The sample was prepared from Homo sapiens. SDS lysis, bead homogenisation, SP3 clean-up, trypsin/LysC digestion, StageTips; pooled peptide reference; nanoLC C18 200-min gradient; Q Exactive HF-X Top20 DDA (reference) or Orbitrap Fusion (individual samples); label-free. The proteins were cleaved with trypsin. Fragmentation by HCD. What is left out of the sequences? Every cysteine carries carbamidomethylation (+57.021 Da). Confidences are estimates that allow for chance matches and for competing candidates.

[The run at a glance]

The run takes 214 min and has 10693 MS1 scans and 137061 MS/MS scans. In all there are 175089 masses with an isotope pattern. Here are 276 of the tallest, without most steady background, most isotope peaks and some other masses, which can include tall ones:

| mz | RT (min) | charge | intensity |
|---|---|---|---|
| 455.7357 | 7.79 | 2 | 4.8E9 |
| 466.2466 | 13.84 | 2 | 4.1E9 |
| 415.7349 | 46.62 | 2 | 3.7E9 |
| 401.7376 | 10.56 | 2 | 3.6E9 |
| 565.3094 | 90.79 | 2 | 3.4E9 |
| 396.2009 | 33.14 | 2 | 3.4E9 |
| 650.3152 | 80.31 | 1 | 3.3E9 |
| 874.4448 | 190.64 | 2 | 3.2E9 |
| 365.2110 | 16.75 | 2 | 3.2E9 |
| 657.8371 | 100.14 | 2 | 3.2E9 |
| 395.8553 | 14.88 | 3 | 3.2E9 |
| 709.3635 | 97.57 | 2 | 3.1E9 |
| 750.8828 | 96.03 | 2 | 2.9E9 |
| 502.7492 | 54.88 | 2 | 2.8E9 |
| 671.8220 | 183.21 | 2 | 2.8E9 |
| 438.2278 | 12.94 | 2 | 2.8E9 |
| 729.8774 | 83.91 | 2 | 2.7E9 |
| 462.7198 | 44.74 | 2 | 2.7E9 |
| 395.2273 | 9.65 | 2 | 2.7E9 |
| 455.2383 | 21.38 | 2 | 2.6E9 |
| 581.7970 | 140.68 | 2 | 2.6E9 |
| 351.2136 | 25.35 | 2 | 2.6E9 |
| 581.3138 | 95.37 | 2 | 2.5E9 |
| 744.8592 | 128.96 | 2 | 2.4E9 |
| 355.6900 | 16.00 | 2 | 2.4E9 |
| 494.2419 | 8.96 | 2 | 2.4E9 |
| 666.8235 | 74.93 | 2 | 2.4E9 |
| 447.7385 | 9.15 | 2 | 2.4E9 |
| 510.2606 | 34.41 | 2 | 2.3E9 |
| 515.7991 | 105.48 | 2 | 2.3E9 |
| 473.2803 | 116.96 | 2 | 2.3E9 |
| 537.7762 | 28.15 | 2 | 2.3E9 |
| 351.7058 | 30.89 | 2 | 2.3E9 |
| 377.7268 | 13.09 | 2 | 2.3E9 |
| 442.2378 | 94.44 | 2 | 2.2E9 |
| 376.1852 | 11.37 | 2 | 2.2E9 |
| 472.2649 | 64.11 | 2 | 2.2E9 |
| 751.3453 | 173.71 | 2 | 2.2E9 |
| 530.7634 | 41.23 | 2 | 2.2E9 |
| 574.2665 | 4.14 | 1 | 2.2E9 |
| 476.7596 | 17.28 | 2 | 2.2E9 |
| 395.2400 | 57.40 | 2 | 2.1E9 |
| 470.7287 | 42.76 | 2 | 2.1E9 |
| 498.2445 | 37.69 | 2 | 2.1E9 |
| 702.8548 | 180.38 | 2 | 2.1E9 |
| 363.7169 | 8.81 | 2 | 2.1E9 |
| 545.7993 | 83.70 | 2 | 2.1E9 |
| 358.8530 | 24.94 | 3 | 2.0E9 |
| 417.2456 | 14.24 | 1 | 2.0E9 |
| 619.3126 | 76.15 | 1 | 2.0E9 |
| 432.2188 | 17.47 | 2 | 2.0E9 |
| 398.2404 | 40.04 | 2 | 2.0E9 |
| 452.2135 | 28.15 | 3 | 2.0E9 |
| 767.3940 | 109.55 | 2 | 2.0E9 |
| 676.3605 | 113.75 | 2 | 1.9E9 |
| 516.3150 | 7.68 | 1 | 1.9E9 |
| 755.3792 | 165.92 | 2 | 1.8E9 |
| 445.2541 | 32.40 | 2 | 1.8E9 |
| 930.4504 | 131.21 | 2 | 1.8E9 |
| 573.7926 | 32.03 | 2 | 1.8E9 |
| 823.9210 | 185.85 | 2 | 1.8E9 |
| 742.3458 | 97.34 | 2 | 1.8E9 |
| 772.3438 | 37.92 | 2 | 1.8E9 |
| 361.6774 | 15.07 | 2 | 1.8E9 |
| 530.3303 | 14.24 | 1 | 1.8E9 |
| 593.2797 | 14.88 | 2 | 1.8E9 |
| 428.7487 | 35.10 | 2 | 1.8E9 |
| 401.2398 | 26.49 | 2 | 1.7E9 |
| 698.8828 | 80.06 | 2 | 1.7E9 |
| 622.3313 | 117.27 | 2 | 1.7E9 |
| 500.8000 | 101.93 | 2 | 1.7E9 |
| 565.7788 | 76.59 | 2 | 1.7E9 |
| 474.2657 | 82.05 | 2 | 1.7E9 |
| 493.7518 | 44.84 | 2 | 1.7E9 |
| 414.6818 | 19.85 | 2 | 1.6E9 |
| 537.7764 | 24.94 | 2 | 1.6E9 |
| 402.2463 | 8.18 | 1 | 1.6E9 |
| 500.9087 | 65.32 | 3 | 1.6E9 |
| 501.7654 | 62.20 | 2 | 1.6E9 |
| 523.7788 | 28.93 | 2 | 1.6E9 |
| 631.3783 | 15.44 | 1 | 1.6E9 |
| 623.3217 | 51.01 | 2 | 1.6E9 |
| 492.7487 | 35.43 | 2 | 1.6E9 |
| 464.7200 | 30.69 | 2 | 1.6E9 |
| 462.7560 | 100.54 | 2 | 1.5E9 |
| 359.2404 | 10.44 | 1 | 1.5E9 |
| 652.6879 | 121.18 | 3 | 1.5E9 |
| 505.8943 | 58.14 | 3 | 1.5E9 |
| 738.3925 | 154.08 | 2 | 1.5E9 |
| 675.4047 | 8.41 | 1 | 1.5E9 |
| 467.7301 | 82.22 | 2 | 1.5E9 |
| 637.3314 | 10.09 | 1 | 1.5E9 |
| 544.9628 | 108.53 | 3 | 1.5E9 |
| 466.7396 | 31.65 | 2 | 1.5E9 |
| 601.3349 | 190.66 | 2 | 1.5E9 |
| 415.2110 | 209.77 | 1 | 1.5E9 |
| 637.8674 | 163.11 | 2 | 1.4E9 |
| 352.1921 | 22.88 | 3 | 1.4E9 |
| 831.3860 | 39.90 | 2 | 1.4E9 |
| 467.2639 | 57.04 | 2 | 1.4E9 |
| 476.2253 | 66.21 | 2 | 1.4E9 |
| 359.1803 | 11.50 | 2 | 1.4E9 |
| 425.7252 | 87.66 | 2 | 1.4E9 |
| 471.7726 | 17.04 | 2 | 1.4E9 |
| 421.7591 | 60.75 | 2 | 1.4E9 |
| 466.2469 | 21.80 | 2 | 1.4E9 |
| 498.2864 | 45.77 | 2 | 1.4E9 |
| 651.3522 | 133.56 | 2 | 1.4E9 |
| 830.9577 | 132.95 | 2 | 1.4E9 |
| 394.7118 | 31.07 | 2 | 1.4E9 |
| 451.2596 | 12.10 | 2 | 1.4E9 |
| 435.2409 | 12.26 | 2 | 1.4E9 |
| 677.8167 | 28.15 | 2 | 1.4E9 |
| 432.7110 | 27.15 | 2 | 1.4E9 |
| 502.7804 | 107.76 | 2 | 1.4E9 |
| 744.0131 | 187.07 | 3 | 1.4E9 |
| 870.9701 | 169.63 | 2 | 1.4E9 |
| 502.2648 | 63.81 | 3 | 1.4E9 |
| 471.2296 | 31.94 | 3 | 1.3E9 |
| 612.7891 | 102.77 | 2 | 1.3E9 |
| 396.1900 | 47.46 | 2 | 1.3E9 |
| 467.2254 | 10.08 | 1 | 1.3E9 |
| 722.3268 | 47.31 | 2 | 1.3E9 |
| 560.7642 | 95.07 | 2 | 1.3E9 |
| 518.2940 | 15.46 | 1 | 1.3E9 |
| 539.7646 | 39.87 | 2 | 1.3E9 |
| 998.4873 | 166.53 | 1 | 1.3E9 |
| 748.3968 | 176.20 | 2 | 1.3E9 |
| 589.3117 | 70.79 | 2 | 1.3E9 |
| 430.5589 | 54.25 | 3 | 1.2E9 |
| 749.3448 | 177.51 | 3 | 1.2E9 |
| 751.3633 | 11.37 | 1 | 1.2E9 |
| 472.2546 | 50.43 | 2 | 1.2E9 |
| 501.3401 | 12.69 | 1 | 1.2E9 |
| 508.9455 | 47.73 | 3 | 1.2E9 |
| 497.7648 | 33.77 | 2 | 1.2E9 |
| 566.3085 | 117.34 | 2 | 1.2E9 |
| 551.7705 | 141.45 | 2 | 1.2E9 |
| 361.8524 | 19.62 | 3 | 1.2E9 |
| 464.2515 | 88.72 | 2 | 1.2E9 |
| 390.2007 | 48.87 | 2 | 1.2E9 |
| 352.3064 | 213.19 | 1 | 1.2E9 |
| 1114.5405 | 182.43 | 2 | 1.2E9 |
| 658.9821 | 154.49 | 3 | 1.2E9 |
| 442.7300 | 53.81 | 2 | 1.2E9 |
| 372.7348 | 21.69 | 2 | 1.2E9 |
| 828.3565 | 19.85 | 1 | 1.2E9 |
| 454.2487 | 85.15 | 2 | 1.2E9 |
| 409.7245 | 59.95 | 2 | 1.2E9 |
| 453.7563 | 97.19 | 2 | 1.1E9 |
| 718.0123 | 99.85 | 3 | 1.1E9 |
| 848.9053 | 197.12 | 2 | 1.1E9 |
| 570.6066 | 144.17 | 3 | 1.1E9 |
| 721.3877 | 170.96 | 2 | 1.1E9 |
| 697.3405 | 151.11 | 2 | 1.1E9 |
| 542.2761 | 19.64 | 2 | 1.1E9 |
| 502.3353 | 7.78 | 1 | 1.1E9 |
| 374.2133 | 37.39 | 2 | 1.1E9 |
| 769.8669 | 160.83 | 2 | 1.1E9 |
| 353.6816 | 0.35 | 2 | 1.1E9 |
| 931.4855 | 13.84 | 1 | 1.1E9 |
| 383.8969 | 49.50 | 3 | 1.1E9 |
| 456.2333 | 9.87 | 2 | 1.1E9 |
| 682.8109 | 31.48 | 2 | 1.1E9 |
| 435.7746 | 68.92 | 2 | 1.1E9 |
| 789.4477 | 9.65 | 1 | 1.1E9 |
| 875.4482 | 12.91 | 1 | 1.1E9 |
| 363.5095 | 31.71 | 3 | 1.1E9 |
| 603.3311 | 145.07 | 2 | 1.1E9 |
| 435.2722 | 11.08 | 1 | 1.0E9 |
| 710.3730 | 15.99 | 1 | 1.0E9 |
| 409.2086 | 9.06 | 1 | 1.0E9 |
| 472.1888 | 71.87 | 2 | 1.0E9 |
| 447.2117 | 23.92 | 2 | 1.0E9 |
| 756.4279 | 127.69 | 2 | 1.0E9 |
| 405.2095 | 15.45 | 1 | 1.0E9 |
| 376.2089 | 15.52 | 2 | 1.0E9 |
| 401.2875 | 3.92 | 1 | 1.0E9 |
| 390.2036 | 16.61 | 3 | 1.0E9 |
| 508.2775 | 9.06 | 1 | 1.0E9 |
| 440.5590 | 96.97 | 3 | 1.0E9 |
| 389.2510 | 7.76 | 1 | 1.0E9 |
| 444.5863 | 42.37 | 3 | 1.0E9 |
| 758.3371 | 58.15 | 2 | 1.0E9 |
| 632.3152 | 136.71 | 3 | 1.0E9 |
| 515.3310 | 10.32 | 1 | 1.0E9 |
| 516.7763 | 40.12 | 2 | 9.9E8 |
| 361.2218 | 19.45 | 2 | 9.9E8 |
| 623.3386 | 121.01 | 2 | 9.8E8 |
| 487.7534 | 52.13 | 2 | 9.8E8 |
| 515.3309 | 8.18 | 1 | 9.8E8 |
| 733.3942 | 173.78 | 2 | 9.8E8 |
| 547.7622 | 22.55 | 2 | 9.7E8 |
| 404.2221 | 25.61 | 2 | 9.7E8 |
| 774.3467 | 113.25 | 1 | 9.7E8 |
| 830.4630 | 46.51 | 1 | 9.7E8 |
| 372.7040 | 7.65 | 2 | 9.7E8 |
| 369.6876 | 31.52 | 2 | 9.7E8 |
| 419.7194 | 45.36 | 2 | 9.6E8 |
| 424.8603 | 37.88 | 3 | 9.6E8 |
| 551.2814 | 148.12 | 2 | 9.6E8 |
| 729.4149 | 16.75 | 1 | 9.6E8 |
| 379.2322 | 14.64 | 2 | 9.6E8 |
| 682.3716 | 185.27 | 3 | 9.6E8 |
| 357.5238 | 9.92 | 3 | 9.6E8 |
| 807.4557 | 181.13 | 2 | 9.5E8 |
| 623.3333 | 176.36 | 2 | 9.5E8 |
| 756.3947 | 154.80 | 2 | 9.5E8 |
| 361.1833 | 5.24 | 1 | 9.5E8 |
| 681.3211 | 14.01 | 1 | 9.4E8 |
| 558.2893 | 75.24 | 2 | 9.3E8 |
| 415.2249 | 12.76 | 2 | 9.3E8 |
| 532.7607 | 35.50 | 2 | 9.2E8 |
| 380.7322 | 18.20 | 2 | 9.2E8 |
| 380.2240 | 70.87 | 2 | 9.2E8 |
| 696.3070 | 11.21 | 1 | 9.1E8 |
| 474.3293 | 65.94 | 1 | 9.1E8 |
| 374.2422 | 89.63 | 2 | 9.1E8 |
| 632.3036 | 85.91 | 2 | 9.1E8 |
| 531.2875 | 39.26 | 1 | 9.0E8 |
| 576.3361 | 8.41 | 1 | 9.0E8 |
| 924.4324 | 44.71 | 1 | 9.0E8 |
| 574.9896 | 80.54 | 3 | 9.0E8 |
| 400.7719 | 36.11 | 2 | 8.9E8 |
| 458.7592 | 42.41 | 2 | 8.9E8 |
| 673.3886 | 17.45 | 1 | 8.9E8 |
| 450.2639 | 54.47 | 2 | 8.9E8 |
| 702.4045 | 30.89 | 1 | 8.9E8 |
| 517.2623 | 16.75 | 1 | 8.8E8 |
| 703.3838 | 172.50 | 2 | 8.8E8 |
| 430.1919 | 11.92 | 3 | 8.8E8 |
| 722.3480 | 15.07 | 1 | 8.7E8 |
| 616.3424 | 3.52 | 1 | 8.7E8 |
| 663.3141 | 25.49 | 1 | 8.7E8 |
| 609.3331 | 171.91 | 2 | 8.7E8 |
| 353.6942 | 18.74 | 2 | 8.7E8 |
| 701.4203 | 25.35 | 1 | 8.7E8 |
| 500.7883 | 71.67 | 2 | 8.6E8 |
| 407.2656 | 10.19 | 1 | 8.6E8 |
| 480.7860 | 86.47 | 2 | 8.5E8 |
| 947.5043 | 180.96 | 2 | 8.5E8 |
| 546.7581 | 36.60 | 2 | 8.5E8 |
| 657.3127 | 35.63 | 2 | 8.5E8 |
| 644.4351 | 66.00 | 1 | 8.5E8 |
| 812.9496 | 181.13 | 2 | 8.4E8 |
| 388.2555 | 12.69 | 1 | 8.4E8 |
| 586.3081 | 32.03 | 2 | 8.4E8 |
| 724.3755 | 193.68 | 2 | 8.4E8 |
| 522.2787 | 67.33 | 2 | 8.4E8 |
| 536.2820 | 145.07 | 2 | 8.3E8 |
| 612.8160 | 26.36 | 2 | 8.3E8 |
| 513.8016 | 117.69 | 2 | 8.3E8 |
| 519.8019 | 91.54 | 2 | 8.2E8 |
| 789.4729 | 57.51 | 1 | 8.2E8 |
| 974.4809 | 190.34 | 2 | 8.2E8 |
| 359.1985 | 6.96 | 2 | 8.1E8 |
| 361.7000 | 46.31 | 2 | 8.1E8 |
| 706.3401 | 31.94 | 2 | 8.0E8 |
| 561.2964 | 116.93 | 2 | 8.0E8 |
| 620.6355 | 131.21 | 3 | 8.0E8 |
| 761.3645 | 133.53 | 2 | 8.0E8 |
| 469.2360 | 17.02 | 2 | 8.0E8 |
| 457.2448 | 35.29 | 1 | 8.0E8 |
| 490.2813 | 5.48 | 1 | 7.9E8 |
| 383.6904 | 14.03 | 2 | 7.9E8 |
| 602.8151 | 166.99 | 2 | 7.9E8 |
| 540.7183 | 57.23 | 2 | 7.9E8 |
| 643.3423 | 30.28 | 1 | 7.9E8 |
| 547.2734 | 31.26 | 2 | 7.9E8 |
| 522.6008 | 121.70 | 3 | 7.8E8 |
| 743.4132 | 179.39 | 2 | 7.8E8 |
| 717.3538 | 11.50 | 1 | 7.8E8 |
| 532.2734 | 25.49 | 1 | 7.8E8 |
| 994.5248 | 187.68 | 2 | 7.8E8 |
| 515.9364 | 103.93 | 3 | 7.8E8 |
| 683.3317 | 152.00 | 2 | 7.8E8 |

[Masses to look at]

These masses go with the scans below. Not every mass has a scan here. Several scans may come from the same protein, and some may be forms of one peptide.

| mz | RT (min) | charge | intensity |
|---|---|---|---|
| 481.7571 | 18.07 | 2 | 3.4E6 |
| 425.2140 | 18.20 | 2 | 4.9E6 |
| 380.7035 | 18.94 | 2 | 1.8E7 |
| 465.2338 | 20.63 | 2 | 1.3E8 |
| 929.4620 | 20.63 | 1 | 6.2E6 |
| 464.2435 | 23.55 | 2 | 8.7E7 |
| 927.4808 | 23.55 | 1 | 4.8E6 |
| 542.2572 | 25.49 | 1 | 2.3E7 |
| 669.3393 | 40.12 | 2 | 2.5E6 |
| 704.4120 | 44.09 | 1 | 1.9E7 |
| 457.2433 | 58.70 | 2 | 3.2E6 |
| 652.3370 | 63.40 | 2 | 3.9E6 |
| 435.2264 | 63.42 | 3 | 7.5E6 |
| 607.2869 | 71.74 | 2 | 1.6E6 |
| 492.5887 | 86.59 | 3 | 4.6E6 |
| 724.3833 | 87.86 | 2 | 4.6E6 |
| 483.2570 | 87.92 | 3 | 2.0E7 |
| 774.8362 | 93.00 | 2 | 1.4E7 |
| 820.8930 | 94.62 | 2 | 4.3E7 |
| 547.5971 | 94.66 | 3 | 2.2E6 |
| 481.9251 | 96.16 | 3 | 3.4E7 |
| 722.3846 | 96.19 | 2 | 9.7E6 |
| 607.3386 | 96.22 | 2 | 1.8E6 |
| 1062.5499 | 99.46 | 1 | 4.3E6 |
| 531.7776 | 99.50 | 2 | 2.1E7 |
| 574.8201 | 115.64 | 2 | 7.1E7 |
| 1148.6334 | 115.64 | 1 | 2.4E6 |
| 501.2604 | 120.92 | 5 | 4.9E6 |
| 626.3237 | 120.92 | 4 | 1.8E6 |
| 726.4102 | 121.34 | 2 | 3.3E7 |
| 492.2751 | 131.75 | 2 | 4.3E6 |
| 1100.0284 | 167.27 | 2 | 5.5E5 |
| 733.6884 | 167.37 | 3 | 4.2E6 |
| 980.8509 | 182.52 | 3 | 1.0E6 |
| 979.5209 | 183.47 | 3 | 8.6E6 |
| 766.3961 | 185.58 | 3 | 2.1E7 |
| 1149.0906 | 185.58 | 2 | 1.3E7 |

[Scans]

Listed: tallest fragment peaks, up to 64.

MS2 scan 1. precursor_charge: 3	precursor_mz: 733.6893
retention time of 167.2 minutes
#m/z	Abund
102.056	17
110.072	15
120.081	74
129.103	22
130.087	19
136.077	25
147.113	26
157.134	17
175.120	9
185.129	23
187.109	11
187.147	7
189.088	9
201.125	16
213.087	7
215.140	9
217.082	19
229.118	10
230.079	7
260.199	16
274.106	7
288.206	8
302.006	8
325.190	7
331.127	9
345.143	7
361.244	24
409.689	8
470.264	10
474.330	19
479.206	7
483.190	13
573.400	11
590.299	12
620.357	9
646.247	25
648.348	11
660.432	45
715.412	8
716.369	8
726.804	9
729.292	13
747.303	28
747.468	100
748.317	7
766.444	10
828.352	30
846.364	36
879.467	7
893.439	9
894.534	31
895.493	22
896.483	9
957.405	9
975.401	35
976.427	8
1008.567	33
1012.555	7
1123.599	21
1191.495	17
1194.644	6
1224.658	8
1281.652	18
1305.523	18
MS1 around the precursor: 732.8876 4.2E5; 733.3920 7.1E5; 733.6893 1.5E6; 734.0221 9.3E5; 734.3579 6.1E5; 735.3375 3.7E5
Top hit: TDEHYTVETDNFSSVLTIK (99%)
Peak labels: 747.468 -> y7, 120.081 -> Imm-F, 660.432 -> y6, 846.364 -> b7, 975.401 -> b8, 1008.567 -> y9, 894.534 -> y8, 828.352 -> b7-H2O, 747.303 -> b6, 147.113 -> y1, 646.247 -> b5, 136.077 -> Imm-Y, 361.244 -> y3, 129.103 -> y1-H2O, 1123.599 -> y10, 474.330 -> y4, 217.082 -> b2, 130.087 -> y1-NH3, 1305.523 -> b11, 102.056 -> Imm-E, 1191.495 -> b10, 201.125 -> TV internal, 260.199 -> y2, 110.072 -> Imm-H, 483.190 -> b4, 729.292 -> b6-H2O, 573.400 -> y5, 187.109 -> SV internal, 229.118 -> VE internal, 726.804 -> b12 2+, 331.127 -> TDN internal, 189.088 -> a2, 215.140 -> LT internal, 957.405 -> b8-H2O, 1224.658 -> y11, 230.079 -> DN internal, 479.206 -> b8-H2O 2+

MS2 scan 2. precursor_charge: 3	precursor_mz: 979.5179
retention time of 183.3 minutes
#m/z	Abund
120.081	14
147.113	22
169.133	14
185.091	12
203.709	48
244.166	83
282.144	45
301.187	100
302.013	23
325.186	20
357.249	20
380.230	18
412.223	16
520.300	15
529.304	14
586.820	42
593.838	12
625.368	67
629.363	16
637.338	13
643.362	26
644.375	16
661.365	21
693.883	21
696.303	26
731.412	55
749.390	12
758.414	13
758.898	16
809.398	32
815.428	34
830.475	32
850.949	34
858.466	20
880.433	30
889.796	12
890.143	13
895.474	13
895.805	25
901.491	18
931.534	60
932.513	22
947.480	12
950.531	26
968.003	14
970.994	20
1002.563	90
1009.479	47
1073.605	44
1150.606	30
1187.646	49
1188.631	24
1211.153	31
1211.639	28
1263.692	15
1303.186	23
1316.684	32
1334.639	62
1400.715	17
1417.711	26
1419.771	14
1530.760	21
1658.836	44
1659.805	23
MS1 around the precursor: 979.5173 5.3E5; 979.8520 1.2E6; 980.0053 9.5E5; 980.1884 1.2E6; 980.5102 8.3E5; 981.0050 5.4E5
Top hit: FSPPSPPGKPVVTDITENAATVSWTLPK (99%)
Peak labels: 1002.563 -> y9, 244.166 -> y2, 931.534 -> y8, 731.412 -> y6, 1187.646 -> y11, 282.144 -> SPP internal, 1073.605 -> y10, 586.820 -> b12-H2O 2+, 830.475 -> y7, 1316.684 -> y12, 1211.153 -> y23 2+, 1417.711 -> y13, 1303.186 -> y25 2+, 147.113 -> y1, 357.249 -> y3, 380.230 -> PPGK internal, 901.491 -> y26 3+, 1400.715 -> y13-NH3, 644.375 -> y5, 968.003 -> b19 2+, 120.081 -> Imm-F, 895.474 -> b9

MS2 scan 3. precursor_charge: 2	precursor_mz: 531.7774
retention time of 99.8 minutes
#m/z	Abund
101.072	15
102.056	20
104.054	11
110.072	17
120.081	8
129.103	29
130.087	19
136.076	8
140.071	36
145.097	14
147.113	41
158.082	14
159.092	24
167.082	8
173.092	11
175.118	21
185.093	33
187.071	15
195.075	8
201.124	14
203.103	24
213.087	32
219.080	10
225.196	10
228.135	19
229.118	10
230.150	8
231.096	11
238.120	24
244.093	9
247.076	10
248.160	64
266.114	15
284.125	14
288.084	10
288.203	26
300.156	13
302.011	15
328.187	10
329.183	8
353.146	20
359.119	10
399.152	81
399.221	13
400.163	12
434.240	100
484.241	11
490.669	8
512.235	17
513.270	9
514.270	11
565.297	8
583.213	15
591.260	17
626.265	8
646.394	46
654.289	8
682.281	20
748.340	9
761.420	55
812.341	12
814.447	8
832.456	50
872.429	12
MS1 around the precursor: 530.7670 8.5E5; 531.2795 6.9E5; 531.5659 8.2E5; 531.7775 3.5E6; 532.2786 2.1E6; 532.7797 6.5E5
Top hit: ETADLVWTK (99%)
Peak labels: 434.240 -> y3, 399.152 -> b4-H2O, 248.160 -> y2, 761.420 -> y6, 832.456 -> y7, 646.394 -> y5, 147.113 -> y1, 213.087 -> b2-H2O, 129.103 -> y1-H2O, 203.103 -> a2, 159.092 -> Imm-W, 102.056 -> a1, 130.087 -> y1-NH3, 512.235 -> b5-H2O, 187.071 -> AD internal, 201.124 -> DL-CO internal, 284.125 -> b3-H2O, 145.097 -> TA-CO internal, 300.156 -> ADL internal, 399.221 -> ADLV internal, 514.270 -> DLVW internal, 231.096 -> b2, 173.092 -> TA internal, 328.187 -> DLV internal, 229.118 -> DL internal, 230.150 -> y2-H2O, 814.447 -> y7-H2O

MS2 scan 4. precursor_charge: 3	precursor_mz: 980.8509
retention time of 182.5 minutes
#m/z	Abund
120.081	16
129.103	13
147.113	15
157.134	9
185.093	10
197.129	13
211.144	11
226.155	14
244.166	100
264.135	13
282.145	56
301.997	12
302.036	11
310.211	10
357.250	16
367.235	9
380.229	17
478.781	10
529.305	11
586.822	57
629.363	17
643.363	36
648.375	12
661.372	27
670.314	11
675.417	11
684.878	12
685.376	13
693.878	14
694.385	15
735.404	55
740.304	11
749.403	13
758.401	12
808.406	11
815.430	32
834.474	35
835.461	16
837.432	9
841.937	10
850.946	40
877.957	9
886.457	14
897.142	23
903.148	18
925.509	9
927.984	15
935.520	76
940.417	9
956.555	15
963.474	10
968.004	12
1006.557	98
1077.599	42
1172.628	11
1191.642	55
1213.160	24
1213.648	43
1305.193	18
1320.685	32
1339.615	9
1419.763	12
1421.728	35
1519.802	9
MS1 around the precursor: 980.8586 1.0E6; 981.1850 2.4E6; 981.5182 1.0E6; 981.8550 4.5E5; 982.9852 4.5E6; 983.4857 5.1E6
Against scan 2, this peptide measures about 4.00 Da heavier. The peaks in common include scan 2's b19 2+, y1, y2 and y3. Shifted by that mass: scan 2's y5 to 648.375, y6 to 735.404, y7 to 834.474, y8 to 935.520, y9 to 1006.557.
Top hit: FSPPSPPGKPVVTDITENAATVSW(kyn)TLPK (85%)
Peak labels: 244.166 -> y2, 1006.557 -> y9, 935.520 -> y8, 586.822 -> b12-H2O 2+, 282.145 -> SPP internal, 1191.642 -> y11, 735.404 -> y6, 1077.599 -> y10, 834.474 -> y7, 1421.728 -> y13, 1320.685 -> y12, 1213.160 -> y23 2+, 1305.193 -> y25 2+, 380.229 -> PPGK internal, 120.081 -> Imm-F, 357.250 -> y3, 147.113 -> y1, 226.155 -> y2-H2O, 264.135 -> SPP-H2O internal, 197.129 -> PV internal, 129.103 -> y1-H2O, 648.375 -> y5, 968.004 -> b19 2+, 211.144 -> LP internal, 185.093 -> SP internal, 1519.802 -> b15

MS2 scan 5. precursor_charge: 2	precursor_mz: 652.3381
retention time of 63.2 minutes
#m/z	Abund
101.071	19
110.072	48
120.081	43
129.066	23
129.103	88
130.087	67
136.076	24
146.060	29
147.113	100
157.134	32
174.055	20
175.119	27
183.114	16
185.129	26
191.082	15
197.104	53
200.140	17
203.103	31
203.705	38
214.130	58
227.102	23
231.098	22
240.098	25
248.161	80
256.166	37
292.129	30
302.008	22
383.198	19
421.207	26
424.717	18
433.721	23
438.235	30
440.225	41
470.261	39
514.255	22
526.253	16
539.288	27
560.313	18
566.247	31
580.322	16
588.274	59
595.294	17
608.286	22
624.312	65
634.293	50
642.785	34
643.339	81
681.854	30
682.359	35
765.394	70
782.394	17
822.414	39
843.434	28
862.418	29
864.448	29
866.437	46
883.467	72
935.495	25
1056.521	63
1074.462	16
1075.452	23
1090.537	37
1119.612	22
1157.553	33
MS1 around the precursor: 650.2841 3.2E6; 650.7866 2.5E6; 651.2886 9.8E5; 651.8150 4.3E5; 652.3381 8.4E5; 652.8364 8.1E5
Top hit: GRPEPDITW(kyn)TK (90%)
Peak labels: 147.113 -> y1, 129.103 -> y1-H2O, 643.339 -> parent-H2O 2+, 248.161 -> y2, 765.394 -> b7, 130.087 -> y1-NH3, 1056.521 -> b9, 214.130 -> b2, 197.104 -> b2-NH3, 634.293 -> b6-H2O, 866.437 -> b8, 440.225 -> b4, 1090.537 -> y9, 1157.553 -> b10, 292.129 -> TW(kyn) internal, 438.235 -> y3, 864.448 -> y7, 539.288 -> y4, 421.207 -> y3-NH3, 433.721 -> b8 2+, 227.102 -> PE internal, 383.198 -> b7 2+, 424.717 -> b8-H2O 2+

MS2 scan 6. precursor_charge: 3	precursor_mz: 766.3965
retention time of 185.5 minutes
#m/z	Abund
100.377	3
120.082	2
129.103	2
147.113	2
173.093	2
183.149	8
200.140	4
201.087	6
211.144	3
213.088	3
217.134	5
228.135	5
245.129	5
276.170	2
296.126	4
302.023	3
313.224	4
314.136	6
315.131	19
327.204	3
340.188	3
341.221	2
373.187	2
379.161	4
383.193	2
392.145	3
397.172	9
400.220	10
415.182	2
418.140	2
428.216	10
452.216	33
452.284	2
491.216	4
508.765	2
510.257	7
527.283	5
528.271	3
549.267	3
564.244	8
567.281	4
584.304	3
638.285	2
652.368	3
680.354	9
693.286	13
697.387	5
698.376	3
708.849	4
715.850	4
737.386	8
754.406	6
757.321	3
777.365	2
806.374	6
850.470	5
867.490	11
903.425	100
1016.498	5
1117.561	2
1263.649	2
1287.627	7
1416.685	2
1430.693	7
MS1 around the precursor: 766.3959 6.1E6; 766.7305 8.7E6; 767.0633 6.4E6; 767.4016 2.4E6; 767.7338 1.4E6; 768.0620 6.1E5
Top hit: AENIVGLGLPDTTIPIECQEK (99%)
Peak labels: 903.425 -> y7, 452.216 -> y7 2+, 315.131 -> b3, 693.286 -> y5, 867.490 -> b9, 428.216 -> b4, 400.220 -> a4, 680.354 -> b7-NH3, 564.244 -> y4, 737.386 -> b8-NH3, 183.149 -> LP-CO internal, 1430.693 -> y12, 510.257 -> b5-NH3, 806.374 -> y6, 754.406 -> b8, 201.087 -> b2, 314.136 -> PDT internal, 527.283 -> b5, 697.387 -> b7, 850.470 -> b9-NH3, 228.135 -> NI internal, 1016.498 -> y8, 200.140 -> NI-CO internal, 296.126 -> PDT-H2O internal, 715.850 -> y12 2+, 567.281 -> b6-NH3, 211.144 -> LP internal, 327.204 -> NIV internal, 528.271 -> PDTTI internal, 757.321 -> PIECQE internal, 584.304 -> b6, 340.188 -> PIE internal, 213.088 -> PD internal, 1117.561 -> y9, 415.182 -> PDTT internal, 1263.649 -> b13-H2O, 129.103 -> y1-H2O, 383.193 -> GLPD internal, 418.140 -> ECQ internal, 173.093 -> a2, 341.221 -> GLGL internal, 147.113 -> y1, 508.765 -> y8 2+

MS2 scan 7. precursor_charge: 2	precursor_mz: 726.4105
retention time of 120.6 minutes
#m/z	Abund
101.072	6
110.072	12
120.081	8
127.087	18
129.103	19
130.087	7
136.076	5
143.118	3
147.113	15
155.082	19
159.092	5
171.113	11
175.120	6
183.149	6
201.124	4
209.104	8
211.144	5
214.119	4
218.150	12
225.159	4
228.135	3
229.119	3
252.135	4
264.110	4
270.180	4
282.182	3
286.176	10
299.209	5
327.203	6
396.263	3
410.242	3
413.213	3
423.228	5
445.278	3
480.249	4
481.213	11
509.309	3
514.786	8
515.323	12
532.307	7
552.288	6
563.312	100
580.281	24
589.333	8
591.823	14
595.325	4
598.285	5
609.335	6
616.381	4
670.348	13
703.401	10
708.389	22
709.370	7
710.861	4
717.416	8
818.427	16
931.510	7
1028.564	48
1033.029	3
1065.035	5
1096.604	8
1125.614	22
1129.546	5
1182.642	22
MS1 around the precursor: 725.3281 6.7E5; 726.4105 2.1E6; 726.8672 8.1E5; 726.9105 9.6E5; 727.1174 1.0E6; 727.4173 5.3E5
Top hit: IGVGPPLDSTPTVAK (99%)
Peak labels: 563.312 -> y11 2+, 1028.564 -> y10, 1182.642 -> y12, 1125.614 -> y11, 129.103 -> y1-H2O, 155.082 -> GP internal, 127.087 -> GP-CO internal, 818.427 -> y8, 147.113 -> y1, 591.823 -> y12 2+, 218.150 -> y2, 515.323 -> y5, 171.113 -> b2, 703.401 -> y7, 514.786 -> y10 2+, 931.510 -> y9, 130.087 -> y1-NH3, 327.203 -> b4, 183.149 -> PL-CO internal, 299.209 -> y3-H2O, 211.144 -> PL internal, 423.228 -> PPLD internal, 201.124 -> y2-NH3, 616.381 -> b7-H2O, 270.180 -> b3, 214.119 -> GVG internal, 252.135 -> GPP internal, 143.118 -> a2, 229.119 -> LD internal

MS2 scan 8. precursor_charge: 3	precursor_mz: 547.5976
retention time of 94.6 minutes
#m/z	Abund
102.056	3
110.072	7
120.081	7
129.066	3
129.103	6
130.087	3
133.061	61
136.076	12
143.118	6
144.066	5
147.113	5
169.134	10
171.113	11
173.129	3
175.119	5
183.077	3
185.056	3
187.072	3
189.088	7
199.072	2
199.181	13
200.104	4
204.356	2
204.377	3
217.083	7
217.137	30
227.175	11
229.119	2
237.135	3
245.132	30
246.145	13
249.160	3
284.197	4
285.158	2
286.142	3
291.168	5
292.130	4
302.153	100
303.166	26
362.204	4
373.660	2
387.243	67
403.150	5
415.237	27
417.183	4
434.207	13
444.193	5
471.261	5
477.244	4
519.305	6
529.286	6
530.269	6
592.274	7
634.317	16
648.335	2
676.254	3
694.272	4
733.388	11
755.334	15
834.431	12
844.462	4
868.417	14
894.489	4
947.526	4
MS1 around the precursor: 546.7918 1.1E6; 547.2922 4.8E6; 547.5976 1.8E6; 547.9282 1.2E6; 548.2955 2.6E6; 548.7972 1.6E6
Top hit: DTGEYQITVSNAAGSK (99%)
Peak labels: 415.237 -> y5-H2O, 634.317 -> y7, 136.076 -> Imm-Y, 834.431 -> y9, 733.388 -> y8, 189.088 -> a2, 217.083 -> b2, 529.286 -> y11-H2O 2+, 129.103 -> y1-H2O, 291.168 -> y3, 147.113 -> y1, 403.150 -> b4, 694.272 -> b6, 362.204 -> y4, 947.526 -> y10, 102.056 -> Imm-E, 130.087 -> y1-NH3, 676.254 -> b6-H2O, 199.072 -> b2-H2O

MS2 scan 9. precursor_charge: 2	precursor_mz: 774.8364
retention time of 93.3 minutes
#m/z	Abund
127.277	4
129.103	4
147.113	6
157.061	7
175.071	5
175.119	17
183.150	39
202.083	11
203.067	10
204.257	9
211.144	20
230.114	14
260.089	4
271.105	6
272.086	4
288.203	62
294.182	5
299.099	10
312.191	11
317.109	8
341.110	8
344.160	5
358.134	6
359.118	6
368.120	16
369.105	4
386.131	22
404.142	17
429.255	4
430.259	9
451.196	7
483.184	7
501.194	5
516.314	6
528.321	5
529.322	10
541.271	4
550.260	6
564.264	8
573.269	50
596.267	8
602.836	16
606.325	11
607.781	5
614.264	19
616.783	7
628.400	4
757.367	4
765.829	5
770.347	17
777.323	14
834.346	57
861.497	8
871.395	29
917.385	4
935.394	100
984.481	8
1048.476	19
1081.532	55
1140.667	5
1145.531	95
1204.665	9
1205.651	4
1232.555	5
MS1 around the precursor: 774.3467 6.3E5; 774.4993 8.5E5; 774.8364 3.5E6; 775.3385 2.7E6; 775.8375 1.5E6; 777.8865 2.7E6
Top hit: SDGGSPITGYYM(ox)ER (99%)
Peak labels: 1145.531 -> y9, 834.346 -> y6, 1081.532 -> y9-CH4SO, 573.269 -> y9 2+, 183.150 -> PI-CO internal, 871.395 -> y7-CH4SO, 386.131 -> b5-H2O, 211.144 -> PI internal, 1048.476 -> y8, 614.264 -> y4, 175.119 -> y1, 770.347 -> y6-CH4SO, 404.142 -> b5, 777.323 -> y5, 312.191 -> PIT internal, 202.083 -> GGS internal, 299.099 -> b4-H2O, 203.067 -> b2, 317.109 -> b4, 564.264 -> y9-H2O 2+, 596.267 -> b7-H2O, 984.481 -> y8-CH4SO, 483.184 -> b6-H2O, 616.783 -> y10 2+, 451.196 -> y3, 550.260 -> y4-CH4SO, 607.781 -> y10-H2O 2+, 501.194 -> b6, 175.071 -> a2, 294.182 -> PIT-H2O internal, 765.829 -> parent-H2O 2+, 1232.555 -> y10, 260.089 -> b3, 541.271 -> y9-CH4SO 2+

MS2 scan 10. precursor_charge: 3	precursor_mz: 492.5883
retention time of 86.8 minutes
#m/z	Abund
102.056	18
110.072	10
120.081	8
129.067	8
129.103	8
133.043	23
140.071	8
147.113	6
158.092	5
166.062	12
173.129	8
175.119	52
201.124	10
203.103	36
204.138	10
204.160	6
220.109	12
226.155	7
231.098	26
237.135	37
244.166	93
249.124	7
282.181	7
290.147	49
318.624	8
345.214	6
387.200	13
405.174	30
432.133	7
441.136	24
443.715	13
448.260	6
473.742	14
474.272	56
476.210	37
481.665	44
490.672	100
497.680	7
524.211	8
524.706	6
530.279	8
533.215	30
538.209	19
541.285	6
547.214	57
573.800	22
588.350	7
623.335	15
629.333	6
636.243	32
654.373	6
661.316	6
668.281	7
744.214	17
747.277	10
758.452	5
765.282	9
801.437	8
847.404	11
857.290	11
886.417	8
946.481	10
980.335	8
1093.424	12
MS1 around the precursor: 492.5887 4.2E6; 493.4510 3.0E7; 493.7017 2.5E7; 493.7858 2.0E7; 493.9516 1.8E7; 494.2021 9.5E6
Top hit: TEVSLVW(diox)NKPDR (90%)
Peak labels: 175.119 -> y1, 290.147 -> y2, 203.103 -> a2, 231.098 -> b2, 573.800 -> y9 2+, 102.056 -> Imm-E, 623.335 -> y10 2+, 473.742 -> y7 2+, 387.200 -> y3, 946.481 -> y7, 530.279 -> b5, 629.333 -> y5, 158.092 -> y1-NH3

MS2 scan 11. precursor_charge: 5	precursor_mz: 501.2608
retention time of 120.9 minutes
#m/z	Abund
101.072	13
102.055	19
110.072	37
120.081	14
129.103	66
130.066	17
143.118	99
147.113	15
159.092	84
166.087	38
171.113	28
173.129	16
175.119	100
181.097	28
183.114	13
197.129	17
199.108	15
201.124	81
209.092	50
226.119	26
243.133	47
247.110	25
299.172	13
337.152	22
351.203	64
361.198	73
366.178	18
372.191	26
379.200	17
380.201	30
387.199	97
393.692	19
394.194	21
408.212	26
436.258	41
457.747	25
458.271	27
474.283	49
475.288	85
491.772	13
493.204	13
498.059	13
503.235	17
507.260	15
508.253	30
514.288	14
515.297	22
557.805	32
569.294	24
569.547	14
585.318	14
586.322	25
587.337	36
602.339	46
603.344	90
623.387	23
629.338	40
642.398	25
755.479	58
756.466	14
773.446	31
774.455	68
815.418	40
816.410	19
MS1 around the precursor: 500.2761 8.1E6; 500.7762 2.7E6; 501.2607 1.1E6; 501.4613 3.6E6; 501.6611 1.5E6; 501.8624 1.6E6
Relative to scan 10, the neutral mass is about 1026.52 Da heavier. The peaks in common include scan 10's y1, y3 and y5.
Top hit: DLHHVDVDKTEVSLVWNKPDR (99%)
Peak labels: 175.119 -> y1, 387.199 -> y3, 159.092 -> Imm-W, 201.124 -> a2, 629.338 -> y5, 815.418 -> y6, 110.072 -> Imm-H, 557.805 -> y9 2+, 408.212 -> y6 2+, 457.747 -> y7 2+, 515.297 -> y4, 102.055 -> Imm-E, 366.178 -> b3, 503.235 -> b4, 514.288 -> y8 2+

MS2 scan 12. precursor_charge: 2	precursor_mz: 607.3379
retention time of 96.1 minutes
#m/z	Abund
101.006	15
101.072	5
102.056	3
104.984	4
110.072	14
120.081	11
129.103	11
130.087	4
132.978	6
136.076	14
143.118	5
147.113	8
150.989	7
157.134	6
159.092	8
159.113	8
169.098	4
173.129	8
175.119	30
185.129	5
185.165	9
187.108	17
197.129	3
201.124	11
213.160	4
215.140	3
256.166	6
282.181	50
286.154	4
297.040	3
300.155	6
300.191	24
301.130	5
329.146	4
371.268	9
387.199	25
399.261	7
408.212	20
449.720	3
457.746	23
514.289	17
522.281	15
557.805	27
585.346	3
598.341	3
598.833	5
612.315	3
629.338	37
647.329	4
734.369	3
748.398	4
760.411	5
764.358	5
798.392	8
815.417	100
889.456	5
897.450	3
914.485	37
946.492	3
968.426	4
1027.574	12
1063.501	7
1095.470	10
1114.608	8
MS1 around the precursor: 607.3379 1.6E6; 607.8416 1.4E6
Relative to scan 11, the neutral mass is about 1288.61 Da lighter. The peaks in common include scan 11's y1, y3, y5, y6, y6 2+, y7 2+, y8 2+ and y9 2+.
Top hit: VSLVWNKPDR (99%)
Peak labels: 815.417 -> y6, 282.181 -> b3-H2O, 629.338 -> y5, 914.485 -> y7, 175.119 -> y1, 557.805 -> y9 2+, 387.199 -> y3, 300.191 -> b3, 457.746 -> y7 2+, 408.212 -> y6 2+, 514.289 -> y8 2+, 187.108 -> b2, 1027.574 -> y8, 201.124 -> SL internal, 371.268 -> a4, 185.165 -> LV-CO internal, 1114.608 -> y9, 798.392 -> y6-NH3, 159.092 -> Imm-W, 173.129 -> SL-CO internal, 159.113 -> a2, 399.261 -> b4, 301.130 -> WN internal, 213.160 -> LV internal, 286.154 -> VW internal, 169.098 -> b2-H2O, 585.346 -> b5, 612.315 -> y5-NH3

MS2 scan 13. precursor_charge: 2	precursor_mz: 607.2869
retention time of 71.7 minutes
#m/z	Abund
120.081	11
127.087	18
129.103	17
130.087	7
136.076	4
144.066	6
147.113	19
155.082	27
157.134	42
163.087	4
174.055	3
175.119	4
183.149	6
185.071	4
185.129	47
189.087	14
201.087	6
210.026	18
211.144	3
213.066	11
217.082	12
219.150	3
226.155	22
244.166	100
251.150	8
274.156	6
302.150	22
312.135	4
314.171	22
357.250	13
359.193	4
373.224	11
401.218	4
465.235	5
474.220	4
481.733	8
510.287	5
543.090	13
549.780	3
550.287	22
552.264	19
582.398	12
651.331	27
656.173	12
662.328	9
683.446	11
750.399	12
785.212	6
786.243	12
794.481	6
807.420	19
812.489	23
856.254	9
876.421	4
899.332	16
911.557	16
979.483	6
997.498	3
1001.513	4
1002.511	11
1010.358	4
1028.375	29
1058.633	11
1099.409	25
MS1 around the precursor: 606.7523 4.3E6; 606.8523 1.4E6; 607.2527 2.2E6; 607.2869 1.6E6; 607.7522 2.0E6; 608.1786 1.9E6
Top hit: DTW(kyn)GVVSSGSSK (90%)
Peak labels: 651.331 -> y7, 807.420 -> y9, 147.113 -> y1, 552.264 -> y6, 129.103 -> y1-H2O, 189.087 -> a2, 750.399 -> y8, 217.082 -> b2, 130.087 -> y1-NH3, 979.483 -> y10-H2O, 465.235 -> y5, 549.780 -> y11 2+, 997.498 -> y10

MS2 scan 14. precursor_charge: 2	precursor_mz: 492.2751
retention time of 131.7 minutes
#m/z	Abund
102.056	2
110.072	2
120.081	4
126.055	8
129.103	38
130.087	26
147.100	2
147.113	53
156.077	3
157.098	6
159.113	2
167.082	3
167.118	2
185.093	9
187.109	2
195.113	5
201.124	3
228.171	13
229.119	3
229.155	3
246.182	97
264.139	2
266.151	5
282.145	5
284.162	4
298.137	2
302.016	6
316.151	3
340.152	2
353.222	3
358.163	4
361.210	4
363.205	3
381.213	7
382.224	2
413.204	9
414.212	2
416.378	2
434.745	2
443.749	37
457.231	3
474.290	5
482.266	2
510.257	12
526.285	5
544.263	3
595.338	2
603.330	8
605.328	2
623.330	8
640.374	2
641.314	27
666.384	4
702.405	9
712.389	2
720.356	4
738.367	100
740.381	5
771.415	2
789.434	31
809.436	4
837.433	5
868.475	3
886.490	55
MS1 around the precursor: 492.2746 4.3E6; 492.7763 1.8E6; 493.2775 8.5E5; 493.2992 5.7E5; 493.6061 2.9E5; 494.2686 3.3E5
Top hit: PPSVELDVK (99%)
Peak labels: 738.367 -> b7, 246.182 -> y2, 886.490 -> y8, 147.113 -> y1, 129.103 -> y1-H2O, 443.749 -> y8 2+, 789.434 -> y7, 641.314 -> PSVELD internal, 130.087 -> y1-NH3, 228.171 -> y2-H2O, 510.257 -> b5, 413.204 -> PSVE internal, 702.405 -> y6, 185.093 -> PS internal, 603.330 -> y5, 381.213 -> b4, 157.098 -> PS-CO internal, 282.145 -> b3, 195.113 -> b2, 266.151 -> PSV-H2O internal, 526.285 -> PSVEL internal, 837.433 -> b8, 474.290 -> y4, 720.356 -> b7-H2O, 284.162 -> PSV internal, 361.210 -> y3, 809.436 -> a8, 358.163 -> ELD internal, 229.155 -> y2-NH3, 201.124 -> VE-CO internal, 457.231 -> VELD internal, 316.151 -> SVE internal, 167.082 -> PS-H2O internal, 363.205 -> b4-H2O, 868.475 -> y8-H2O, 229.119 -> VE internal, 167.118 -> a2, 340.152 -> ELD-H2O internal, 159.113 -> SV-CO internal, 187.109 -> SV internal, 605.328 -> b6-H2O, 434.745 -> y8-H2O 2+, 102.056 -> Imm-E

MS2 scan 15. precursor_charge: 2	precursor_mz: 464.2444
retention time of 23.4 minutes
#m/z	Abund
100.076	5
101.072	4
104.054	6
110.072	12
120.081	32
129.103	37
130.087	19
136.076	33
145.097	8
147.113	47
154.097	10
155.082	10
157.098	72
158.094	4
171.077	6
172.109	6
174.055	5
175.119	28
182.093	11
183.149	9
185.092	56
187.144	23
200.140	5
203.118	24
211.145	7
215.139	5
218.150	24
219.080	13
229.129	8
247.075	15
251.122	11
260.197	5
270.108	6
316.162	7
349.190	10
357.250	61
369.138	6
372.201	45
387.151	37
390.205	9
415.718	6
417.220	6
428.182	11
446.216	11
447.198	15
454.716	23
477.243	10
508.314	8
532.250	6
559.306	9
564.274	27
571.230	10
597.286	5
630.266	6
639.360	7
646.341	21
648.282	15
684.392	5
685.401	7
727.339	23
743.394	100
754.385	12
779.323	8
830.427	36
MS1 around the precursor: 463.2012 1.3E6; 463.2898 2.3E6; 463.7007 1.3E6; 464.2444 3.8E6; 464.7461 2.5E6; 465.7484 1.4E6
Top hit: PSPSSDPIK (99%)
Peak labels: 743.394 -> y7, 157.098 -> a2, 357.250 -> y3, 185.092 -> b2, 147.113 -> y1, 372.201 -> y7 2+, 387.151 -> PSSD internal, 129.103 -> y1-H2O, 830.427 -> y8, 646.341 -> y6, 130.087 -> y1-NH3, 571.230 -> b6, 183.149 -> PI-CO internal, 559.306 -> y5, 211.145 -> PI internal, 415.718 -> y8 2+, 597.286 -> PSSDPI internal, 260.197 -> y2

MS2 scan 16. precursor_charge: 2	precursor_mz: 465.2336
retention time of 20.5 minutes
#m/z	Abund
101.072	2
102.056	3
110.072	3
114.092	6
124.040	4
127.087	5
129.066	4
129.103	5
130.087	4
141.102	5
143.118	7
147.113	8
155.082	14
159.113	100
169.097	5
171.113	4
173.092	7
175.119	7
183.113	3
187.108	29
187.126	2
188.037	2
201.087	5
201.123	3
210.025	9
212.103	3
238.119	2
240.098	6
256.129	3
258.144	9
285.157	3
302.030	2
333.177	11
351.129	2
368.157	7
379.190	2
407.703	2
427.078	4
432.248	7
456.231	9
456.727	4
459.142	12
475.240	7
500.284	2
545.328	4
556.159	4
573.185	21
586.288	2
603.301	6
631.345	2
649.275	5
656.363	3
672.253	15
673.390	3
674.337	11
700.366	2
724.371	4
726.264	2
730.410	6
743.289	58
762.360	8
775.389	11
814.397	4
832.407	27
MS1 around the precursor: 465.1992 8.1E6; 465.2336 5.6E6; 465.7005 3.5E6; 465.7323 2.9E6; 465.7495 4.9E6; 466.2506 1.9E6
Top hit: PGTAQWNR (99%)
Peak labels: 832.407 -> y7, 155.082 -> b2, 674.337 -> y5, 775.389 -> y6, 456.231 -> parent-H2O 2+, 475.240 -> y3, 175.119 -> y1, 603.301 -> y4, 127.087 -> a2, 814.397 -> y7-H2O, 256.129 -> b3, 238.119 -> b3-H2O, 407.703 -> y7-H2O 2+, 101.072 -> Imm-Q, 379.190 -> y6-H2O 2+

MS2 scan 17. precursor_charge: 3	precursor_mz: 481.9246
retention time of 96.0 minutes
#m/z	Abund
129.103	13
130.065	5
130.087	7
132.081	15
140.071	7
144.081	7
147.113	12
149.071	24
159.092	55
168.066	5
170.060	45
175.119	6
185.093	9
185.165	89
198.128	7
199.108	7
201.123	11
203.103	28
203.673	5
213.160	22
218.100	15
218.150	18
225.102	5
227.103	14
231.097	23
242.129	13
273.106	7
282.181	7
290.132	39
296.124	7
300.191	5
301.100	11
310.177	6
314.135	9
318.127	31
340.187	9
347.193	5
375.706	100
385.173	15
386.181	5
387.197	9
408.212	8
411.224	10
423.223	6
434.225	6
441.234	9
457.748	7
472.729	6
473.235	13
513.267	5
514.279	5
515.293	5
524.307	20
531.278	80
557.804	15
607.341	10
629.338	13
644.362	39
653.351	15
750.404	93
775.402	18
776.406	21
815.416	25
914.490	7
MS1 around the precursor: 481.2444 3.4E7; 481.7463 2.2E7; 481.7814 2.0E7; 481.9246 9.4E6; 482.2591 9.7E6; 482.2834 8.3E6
Against scan 10, the neutral mass is about 31.99 Da lighter. Recurring here: that scan's b2, y1 and y3. Shifted by that mass, divided by the ion's charge: scan 10's y7 to 914.490, y7 2+ to 457.748, y9 2+ to 557.804, y10 2+ to 607.341.
Top hit: TEVSLVWNKPDR (99%)
Peak labels: 159.092 -> Imm-W, 203.103 -> a2, 815.416 -> b7, 231.097 -> b2, 557.804 -> y9 2+, 629.338 -> b6, 607.341 -> y10 2+, 387.197 -> y3, 408.212 -> y6 2+, 914.490 -> y7, 457.748 -> y7 2+, 175.119 -> y1, 515.293 -> y4, 514.279 -> y8 2+
Another precursor seems to contribute: LVPELTYK/2 at m/z 481.78, with 147.113 -> y1, 213.160 -> b2, 310.177 -> y2, 411.224 -> y3, 524.307 -> y4, 653.351 -> y5, 750.404 -> y6

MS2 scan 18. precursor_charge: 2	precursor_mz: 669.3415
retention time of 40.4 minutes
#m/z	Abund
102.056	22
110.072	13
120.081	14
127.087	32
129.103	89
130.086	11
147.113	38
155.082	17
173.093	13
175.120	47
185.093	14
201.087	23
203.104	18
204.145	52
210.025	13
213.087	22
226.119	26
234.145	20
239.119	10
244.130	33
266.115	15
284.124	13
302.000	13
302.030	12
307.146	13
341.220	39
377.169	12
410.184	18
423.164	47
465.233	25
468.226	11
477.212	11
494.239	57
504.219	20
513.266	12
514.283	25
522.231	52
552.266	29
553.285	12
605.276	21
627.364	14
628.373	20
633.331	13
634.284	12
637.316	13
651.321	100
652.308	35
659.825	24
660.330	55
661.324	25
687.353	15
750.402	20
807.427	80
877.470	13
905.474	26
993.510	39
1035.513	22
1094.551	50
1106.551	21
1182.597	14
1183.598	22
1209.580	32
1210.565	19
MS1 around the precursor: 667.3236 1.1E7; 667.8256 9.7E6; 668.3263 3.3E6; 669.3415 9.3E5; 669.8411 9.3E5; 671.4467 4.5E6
Compared with scan 13, the neutral mass is about 124.11 Da heavier. Shared peaks include that scan's y1, y5, y6, y8 and y9.
Top hit: KDTWGVVSSGSSK (99%)
Peak labels: 129.103 -> y1-H2O, 807.427 -> y9, 660.330 -> parent-H2O 2+, 1094.551 -> y11, 993.510 -> y10, 147.113 -> y1, 244.130 -> b2, 1209.580 -> y12, 552.266 -> y6, 226.119 -> b2-H2O, 465.233 -> y5, 750.402 -> y8, 234.145 -> y2, 687.353 -> b6, 633.331 -> y7-H2O, 130.086 -> y1-NH3

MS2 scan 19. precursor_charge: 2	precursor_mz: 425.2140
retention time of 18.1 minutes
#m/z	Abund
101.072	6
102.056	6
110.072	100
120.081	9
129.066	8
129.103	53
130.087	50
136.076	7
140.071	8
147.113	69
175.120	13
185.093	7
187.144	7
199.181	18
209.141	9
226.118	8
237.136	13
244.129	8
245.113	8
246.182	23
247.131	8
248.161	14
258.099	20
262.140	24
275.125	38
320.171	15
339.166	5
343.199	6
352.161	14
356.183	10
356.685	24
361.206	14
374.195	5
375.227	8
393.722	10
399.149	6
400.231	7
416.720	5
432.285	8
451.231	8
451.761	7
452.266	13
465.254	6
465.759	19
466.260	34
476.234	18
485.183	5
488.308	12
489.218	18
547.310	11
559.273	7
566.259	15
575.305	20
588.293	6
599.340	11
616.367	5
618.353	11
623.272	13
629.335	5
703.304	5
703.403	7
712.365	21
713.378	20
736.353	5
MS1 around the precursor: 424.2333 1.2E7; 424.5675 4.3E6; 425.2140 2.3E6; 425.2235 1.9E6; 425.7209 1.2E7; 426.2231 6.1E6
Top hit: HHVDVDK (99%)
Peak labels: 110.072 -> Imm-H, 147.113 -> y1, 129.103 -> y1-H2O, 130.087 -> y1-NH3, 275.125 -> b2, 262.140 -> y2, 356.685 -> y6 2+, 712.365 -> y6, 575.305 -> y5, 489.218 -> b4, 476.234 -> y4, 361.206 -> y3, 352.161 -> b6 2+, 237.136 -> HV internal, 356.183 -> b3-H2O, 209.141 -> HV-CO internal, 244.129 -> y2-H2O, 451.231 -> HVDV internal, 245.113 -> b4 2+, 247.131 -> a2, 343.199 -> y3-H2O, 588.293 -> b5, 374.195 -> b3, 703.304 -> b6

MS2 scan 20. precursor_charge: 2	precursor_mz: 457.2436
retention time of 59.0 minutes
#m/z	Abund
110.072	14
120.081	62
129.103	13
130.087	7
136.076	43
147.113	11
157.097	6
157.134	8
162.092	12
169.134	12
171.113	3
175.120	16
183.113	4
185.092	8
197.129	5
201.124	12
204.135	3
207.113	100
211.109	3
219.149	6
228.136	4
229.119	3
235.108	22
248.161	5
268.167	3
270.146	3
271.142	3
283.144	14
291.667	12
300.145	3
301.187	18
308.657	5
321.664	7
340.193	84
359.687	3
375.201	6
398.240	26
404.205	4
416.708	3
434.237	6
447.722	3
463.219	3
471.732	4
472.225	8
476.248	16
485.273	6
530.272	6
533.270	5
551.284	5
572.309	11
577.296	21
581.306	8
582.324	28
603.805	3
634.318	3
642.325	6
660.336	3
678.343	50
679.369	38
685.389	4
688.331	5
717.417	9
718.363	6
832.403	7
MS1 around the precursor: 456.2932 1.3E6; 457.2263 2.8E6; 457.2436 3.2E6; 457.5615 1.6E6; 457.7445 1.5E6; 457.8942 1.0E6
Top hit: FSPPSPPGK (99%)
Peak labels: 207.113 -> a2, 340.193 -> y7 2+, 120.081 -> Imm-F, 582.324 -> y6, 398.240 -> y4, 235.108 -> b2, 301.187 -> y3, 476.248 -> PPSPP internal, 129.103 -> y1-H2O, 291.667 -> y6 2+, 147.113 -> y1, 185.092 -> SP internal, 130.087 -> y1-NH3, 157.097 -> SP-CO internal, 485.273 -> y5, 533.270 -> PPSPPG internal, 204.135 -> y2

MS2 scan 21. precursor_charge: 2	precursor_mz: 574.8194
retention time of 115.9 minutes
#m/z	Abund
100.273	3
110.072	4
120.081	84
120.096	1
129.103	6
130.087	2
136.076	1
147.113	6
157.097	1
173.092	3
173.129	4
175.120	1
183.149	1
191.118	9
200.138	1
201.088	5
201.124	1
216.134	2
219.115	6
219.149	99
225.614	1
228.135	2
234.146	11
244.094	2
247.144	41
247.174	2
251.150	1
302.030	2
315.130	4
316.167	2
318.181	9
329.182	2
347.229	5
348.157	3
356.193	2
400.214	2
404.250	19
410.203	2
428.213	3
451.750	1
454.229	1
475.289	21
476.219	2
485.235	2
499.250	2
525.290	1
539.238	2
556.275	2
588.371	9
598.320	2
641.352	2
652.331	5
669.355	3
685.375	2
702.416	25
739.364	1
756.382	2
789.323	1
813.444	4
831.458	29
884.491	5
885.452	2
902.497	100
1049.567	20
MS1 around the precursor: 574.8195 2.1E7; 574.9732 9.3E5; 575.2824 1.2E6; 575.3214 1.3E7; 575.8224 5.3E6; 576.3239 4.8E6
Top hit: VFAENLAGLSK (99%)
Peak labels: 902.497 -> y9, 219.149 -> a2, 120.081 -> Imm-F, 247.144 -> b2, 831.458 -> y8, 702.416 -> y7, 475.289 -> y5, 1049.567 -> y10, 404.250 -> y4, 234.146 -> y2, 191.118 -> FA-CO internal, 318.181 -> b3, 588.371 -> y6, 129.103 -> y1-H2O, 219.115 -> FA internal, 147.113 -> y1, 201.088 -> AE internal, 347.229 -> y3, 884.491 -> y9-H2O, 315.130 -> AEN internal, 813.444 -> y8-H2O, 173.129 -> LS-CO internal, 428.213 -> AENL internal, 348.157 -> FAE internal, 173.092 -> AE-CO internal, 216.134 -> y2-H2O, 356.193 -> NLAG internal, 228.135 -> NL internal, 130.087 -> y1-NH3, 329.182 -> AGLS internal, 244.094 -> EN internal, 200.138 -> NL-CO internal, 525.290 -> y10 2+, 451.750 -> y9 2+, 201.124 -> LS internal

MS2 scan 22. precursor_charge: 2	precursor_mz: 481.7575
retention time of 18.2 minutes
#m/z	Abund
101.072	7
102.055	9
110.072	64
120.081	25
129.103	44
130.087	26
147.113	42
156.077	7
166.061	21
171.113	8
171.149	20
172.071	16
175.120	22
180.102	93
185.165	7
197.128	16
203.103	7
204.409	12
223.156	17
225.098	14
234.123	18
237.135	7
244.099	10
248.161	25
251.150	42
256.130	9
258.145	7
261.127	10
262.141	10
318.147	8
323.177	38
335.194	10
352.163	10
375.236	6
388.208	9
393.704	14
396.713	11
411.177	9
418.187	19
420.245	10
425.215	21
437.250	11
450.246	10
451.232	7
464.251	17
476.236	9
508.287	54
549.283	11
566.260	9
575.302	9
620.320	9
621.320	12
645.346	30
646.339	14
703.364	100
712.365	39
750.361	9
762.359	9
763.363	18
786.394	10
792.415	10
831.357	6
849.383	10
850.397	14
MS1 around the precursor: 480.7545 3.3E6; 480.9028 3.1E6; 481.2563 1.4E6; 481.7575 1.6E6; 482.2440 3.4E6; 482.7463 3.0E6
Compared with scan 19, this peptide measures about 113.09 Da heavier. Shared peaks include that scan's y1, y2, y4, y5 and y6. Moved by the same mass: scan 19's b2 to 388.208 (b3 here).
Top hit: LHHVDVDK (99%)
Peak labels: 110.072 -> Imm-H, 129.103 -> y1-H2O, 147.113 -> y1, 251.150 -> b2, 712.365 -> y6, 130.087 -> y1-NH3, 425.215 -> y7 2+, 223.156 -> a2, 352.163 -> HVD internal, 262.141 -> y2, 476.236 -> y4, 575.302 -> y5, 388.208 -> b3, 451.232 -> HVDV internal

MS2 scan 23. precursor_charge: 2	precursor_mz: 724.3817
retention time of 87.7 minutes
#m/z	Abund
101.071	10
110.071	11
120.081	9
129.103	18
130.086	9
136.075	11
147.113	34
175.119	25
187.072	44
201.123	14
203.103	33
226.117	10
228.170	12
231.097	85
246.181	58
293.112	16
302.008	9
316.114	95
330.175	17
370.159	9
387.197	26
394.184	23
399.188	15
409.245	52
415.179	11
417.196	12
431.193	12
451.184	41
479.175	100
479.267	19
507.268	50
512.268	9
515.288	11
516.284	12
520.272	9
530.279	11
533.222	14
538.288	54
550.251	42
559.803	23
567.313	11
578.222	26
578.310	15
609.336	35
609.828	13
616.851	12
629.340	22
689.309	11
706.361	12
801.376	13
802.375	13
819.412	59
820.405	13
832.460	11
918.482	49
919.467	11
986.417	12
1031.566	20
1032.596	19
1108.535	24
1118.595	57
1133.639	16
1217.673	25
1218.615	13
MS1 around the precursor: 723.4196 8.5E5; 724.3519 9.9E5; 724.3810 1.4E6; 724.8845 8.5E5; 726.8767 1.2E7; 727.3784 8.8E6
Against scan 17, this peptide measures about 4.00 Da heavier. Recurring here: that scan's b2, b6, y1, y3 and y4. Moved by the same mass, divided by the ion's charge: scan 17's b7 to 819.412, y7 to 918.482, y8 2+ to 516.284, y9 2+ to 559.803, y10 2+ to 609.336.
Top hit: TEVSLVW(kyn)NKPDR (90%)
Peak labels: 231.097 -> b2, 819.412 -> b7, 1118.595 -> y9, 918.482 -> y7, 609.336 -> y10 2+, 203.103 -> a2, 387.197 -> y3, 1217.673 -> y10, 175.119 -> y1, 559.803 -> y9 2+, 629.340 -> b6, 1031.566 -> y8, 399.188 -> b4-H2O, 802.375 -> y6-NH3, 417.196 -> b4, 516.284 -> y8 2+, 530.279 -> b5, 515.288 -> y4, 512.268 -> b5-H2O

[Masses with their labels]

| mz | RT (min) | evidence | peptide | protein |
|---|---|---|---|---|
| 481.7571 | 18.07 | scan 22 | LHHVDVDK | TTN |
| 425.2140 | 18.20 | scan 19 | HHVDVDK | TTN |
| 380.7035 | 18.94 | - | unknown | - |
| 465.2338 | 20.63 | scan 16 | PGTAQWNR | TTN |
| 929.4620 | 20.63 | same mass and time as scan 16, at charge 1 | PGTAQWNR | TTN |
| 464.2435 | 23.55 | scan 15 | PSPSSDPIK | TTN |
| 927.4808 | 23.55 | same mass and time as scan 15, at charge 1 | PSPSSDPIK | TTN |
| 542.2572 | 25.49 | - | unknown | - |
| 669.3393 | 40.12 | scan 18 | KDTWGVVSSGSSK | TTN |
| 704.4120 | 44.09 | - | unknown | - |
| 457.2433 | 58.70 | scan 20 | FSPPSPPGK | TTN |
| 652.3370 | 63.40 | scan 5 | GRPEPDITW(kyn)TK | TTN |
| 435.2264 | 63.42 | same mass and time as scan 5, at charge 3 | GRPEPDITW(kyn)TK | TTN |
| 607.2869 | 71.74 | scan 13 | DTW(kyn)GVVSSGSSK | TTN |
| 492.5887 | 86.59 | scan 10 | TEVSLVW(diox)NKPDR | TTN |
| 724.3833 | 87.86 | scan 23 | TEVSLVW(kyn)NKPDR | TTN |
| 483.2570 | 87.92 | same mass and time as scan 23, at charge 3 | TEVSLVW(kyn)NKPDR | TTN |
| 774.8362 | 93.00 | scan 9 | SDGGSPITGYYM(ox)ER | TTN |
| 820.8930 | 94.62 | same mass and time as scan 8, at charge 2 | DTGEYQITVSNAAGSK | TTN |
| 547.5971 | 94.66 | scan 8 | DTGEYQITVSNAAGSK | TTN |
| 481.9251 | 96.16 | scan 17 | TEVSLVWNKPDR | TTN |
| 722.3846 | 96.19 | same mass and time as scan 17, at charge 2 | TEVSLVWNKPDR | TTN |
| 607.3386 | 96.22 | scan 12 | VSLVWNKPDR | TTN |
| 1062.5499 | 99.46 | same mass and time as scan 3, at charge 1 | ETADLVWTK | TTN |
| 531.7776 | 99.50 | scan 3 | ETADLVWTK | TTN |
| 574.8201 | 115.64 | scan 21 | VFAENLAGLSK | TTN |
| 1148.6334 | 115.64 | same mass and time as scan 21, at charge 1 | VFAENLAGLSK | TTN |
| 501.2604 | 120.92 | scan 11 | DLHHVDVDKTEVSLVWNKPDR | TTN |
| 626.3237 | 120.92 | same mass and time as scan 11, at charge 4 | DLHHVDVDKTEVSLVWNKPDR | TTN |
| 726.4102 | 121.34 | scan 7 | IGVGPPLDSTPTVAK | TTN |
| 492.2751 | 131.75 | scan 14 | PPSVELDVK | TTN |
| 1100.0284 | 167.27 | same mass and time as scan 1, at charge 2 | TDEHYTVETDNFSSVLTIK | TTN |
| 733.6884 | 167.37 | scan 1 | TDEHYTVETDNFSSVLTIK | TTN |
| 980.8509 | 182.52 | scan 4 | FSPPSPPGKPVVTDITENAATVSW(kyn)TLPK | TTN |
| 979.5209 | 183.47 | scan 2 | FSPPSPPGKPVVTDITENAATVSWTLPK | TTN |
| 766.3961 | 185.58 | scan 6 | AENIVGLGLPDTTIPIECQEK | TTN |
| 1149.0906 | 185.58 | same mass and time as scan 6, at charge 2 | AENIVGLGLPDTTIPIECQEK | TTN |

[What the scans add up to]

- Scans 1, 2, 3, 4, 5, 6, 7, 8, 9, 10, 11, 12, 13, 14, 15, 16, 17, 18, 19, 20, 21, 22 and 23: 20 peptides of Titin (TTN, Q8WZ42). These scans cover residues 18342-18362, 18411-18431, 18434-18442, 18480-18498, 18504-18519, 18575-18587, 18611-18625, 18628-18669, 18704-18723, 18745-18753, 18772-18779 and 18861-18871 of its 34350 residues.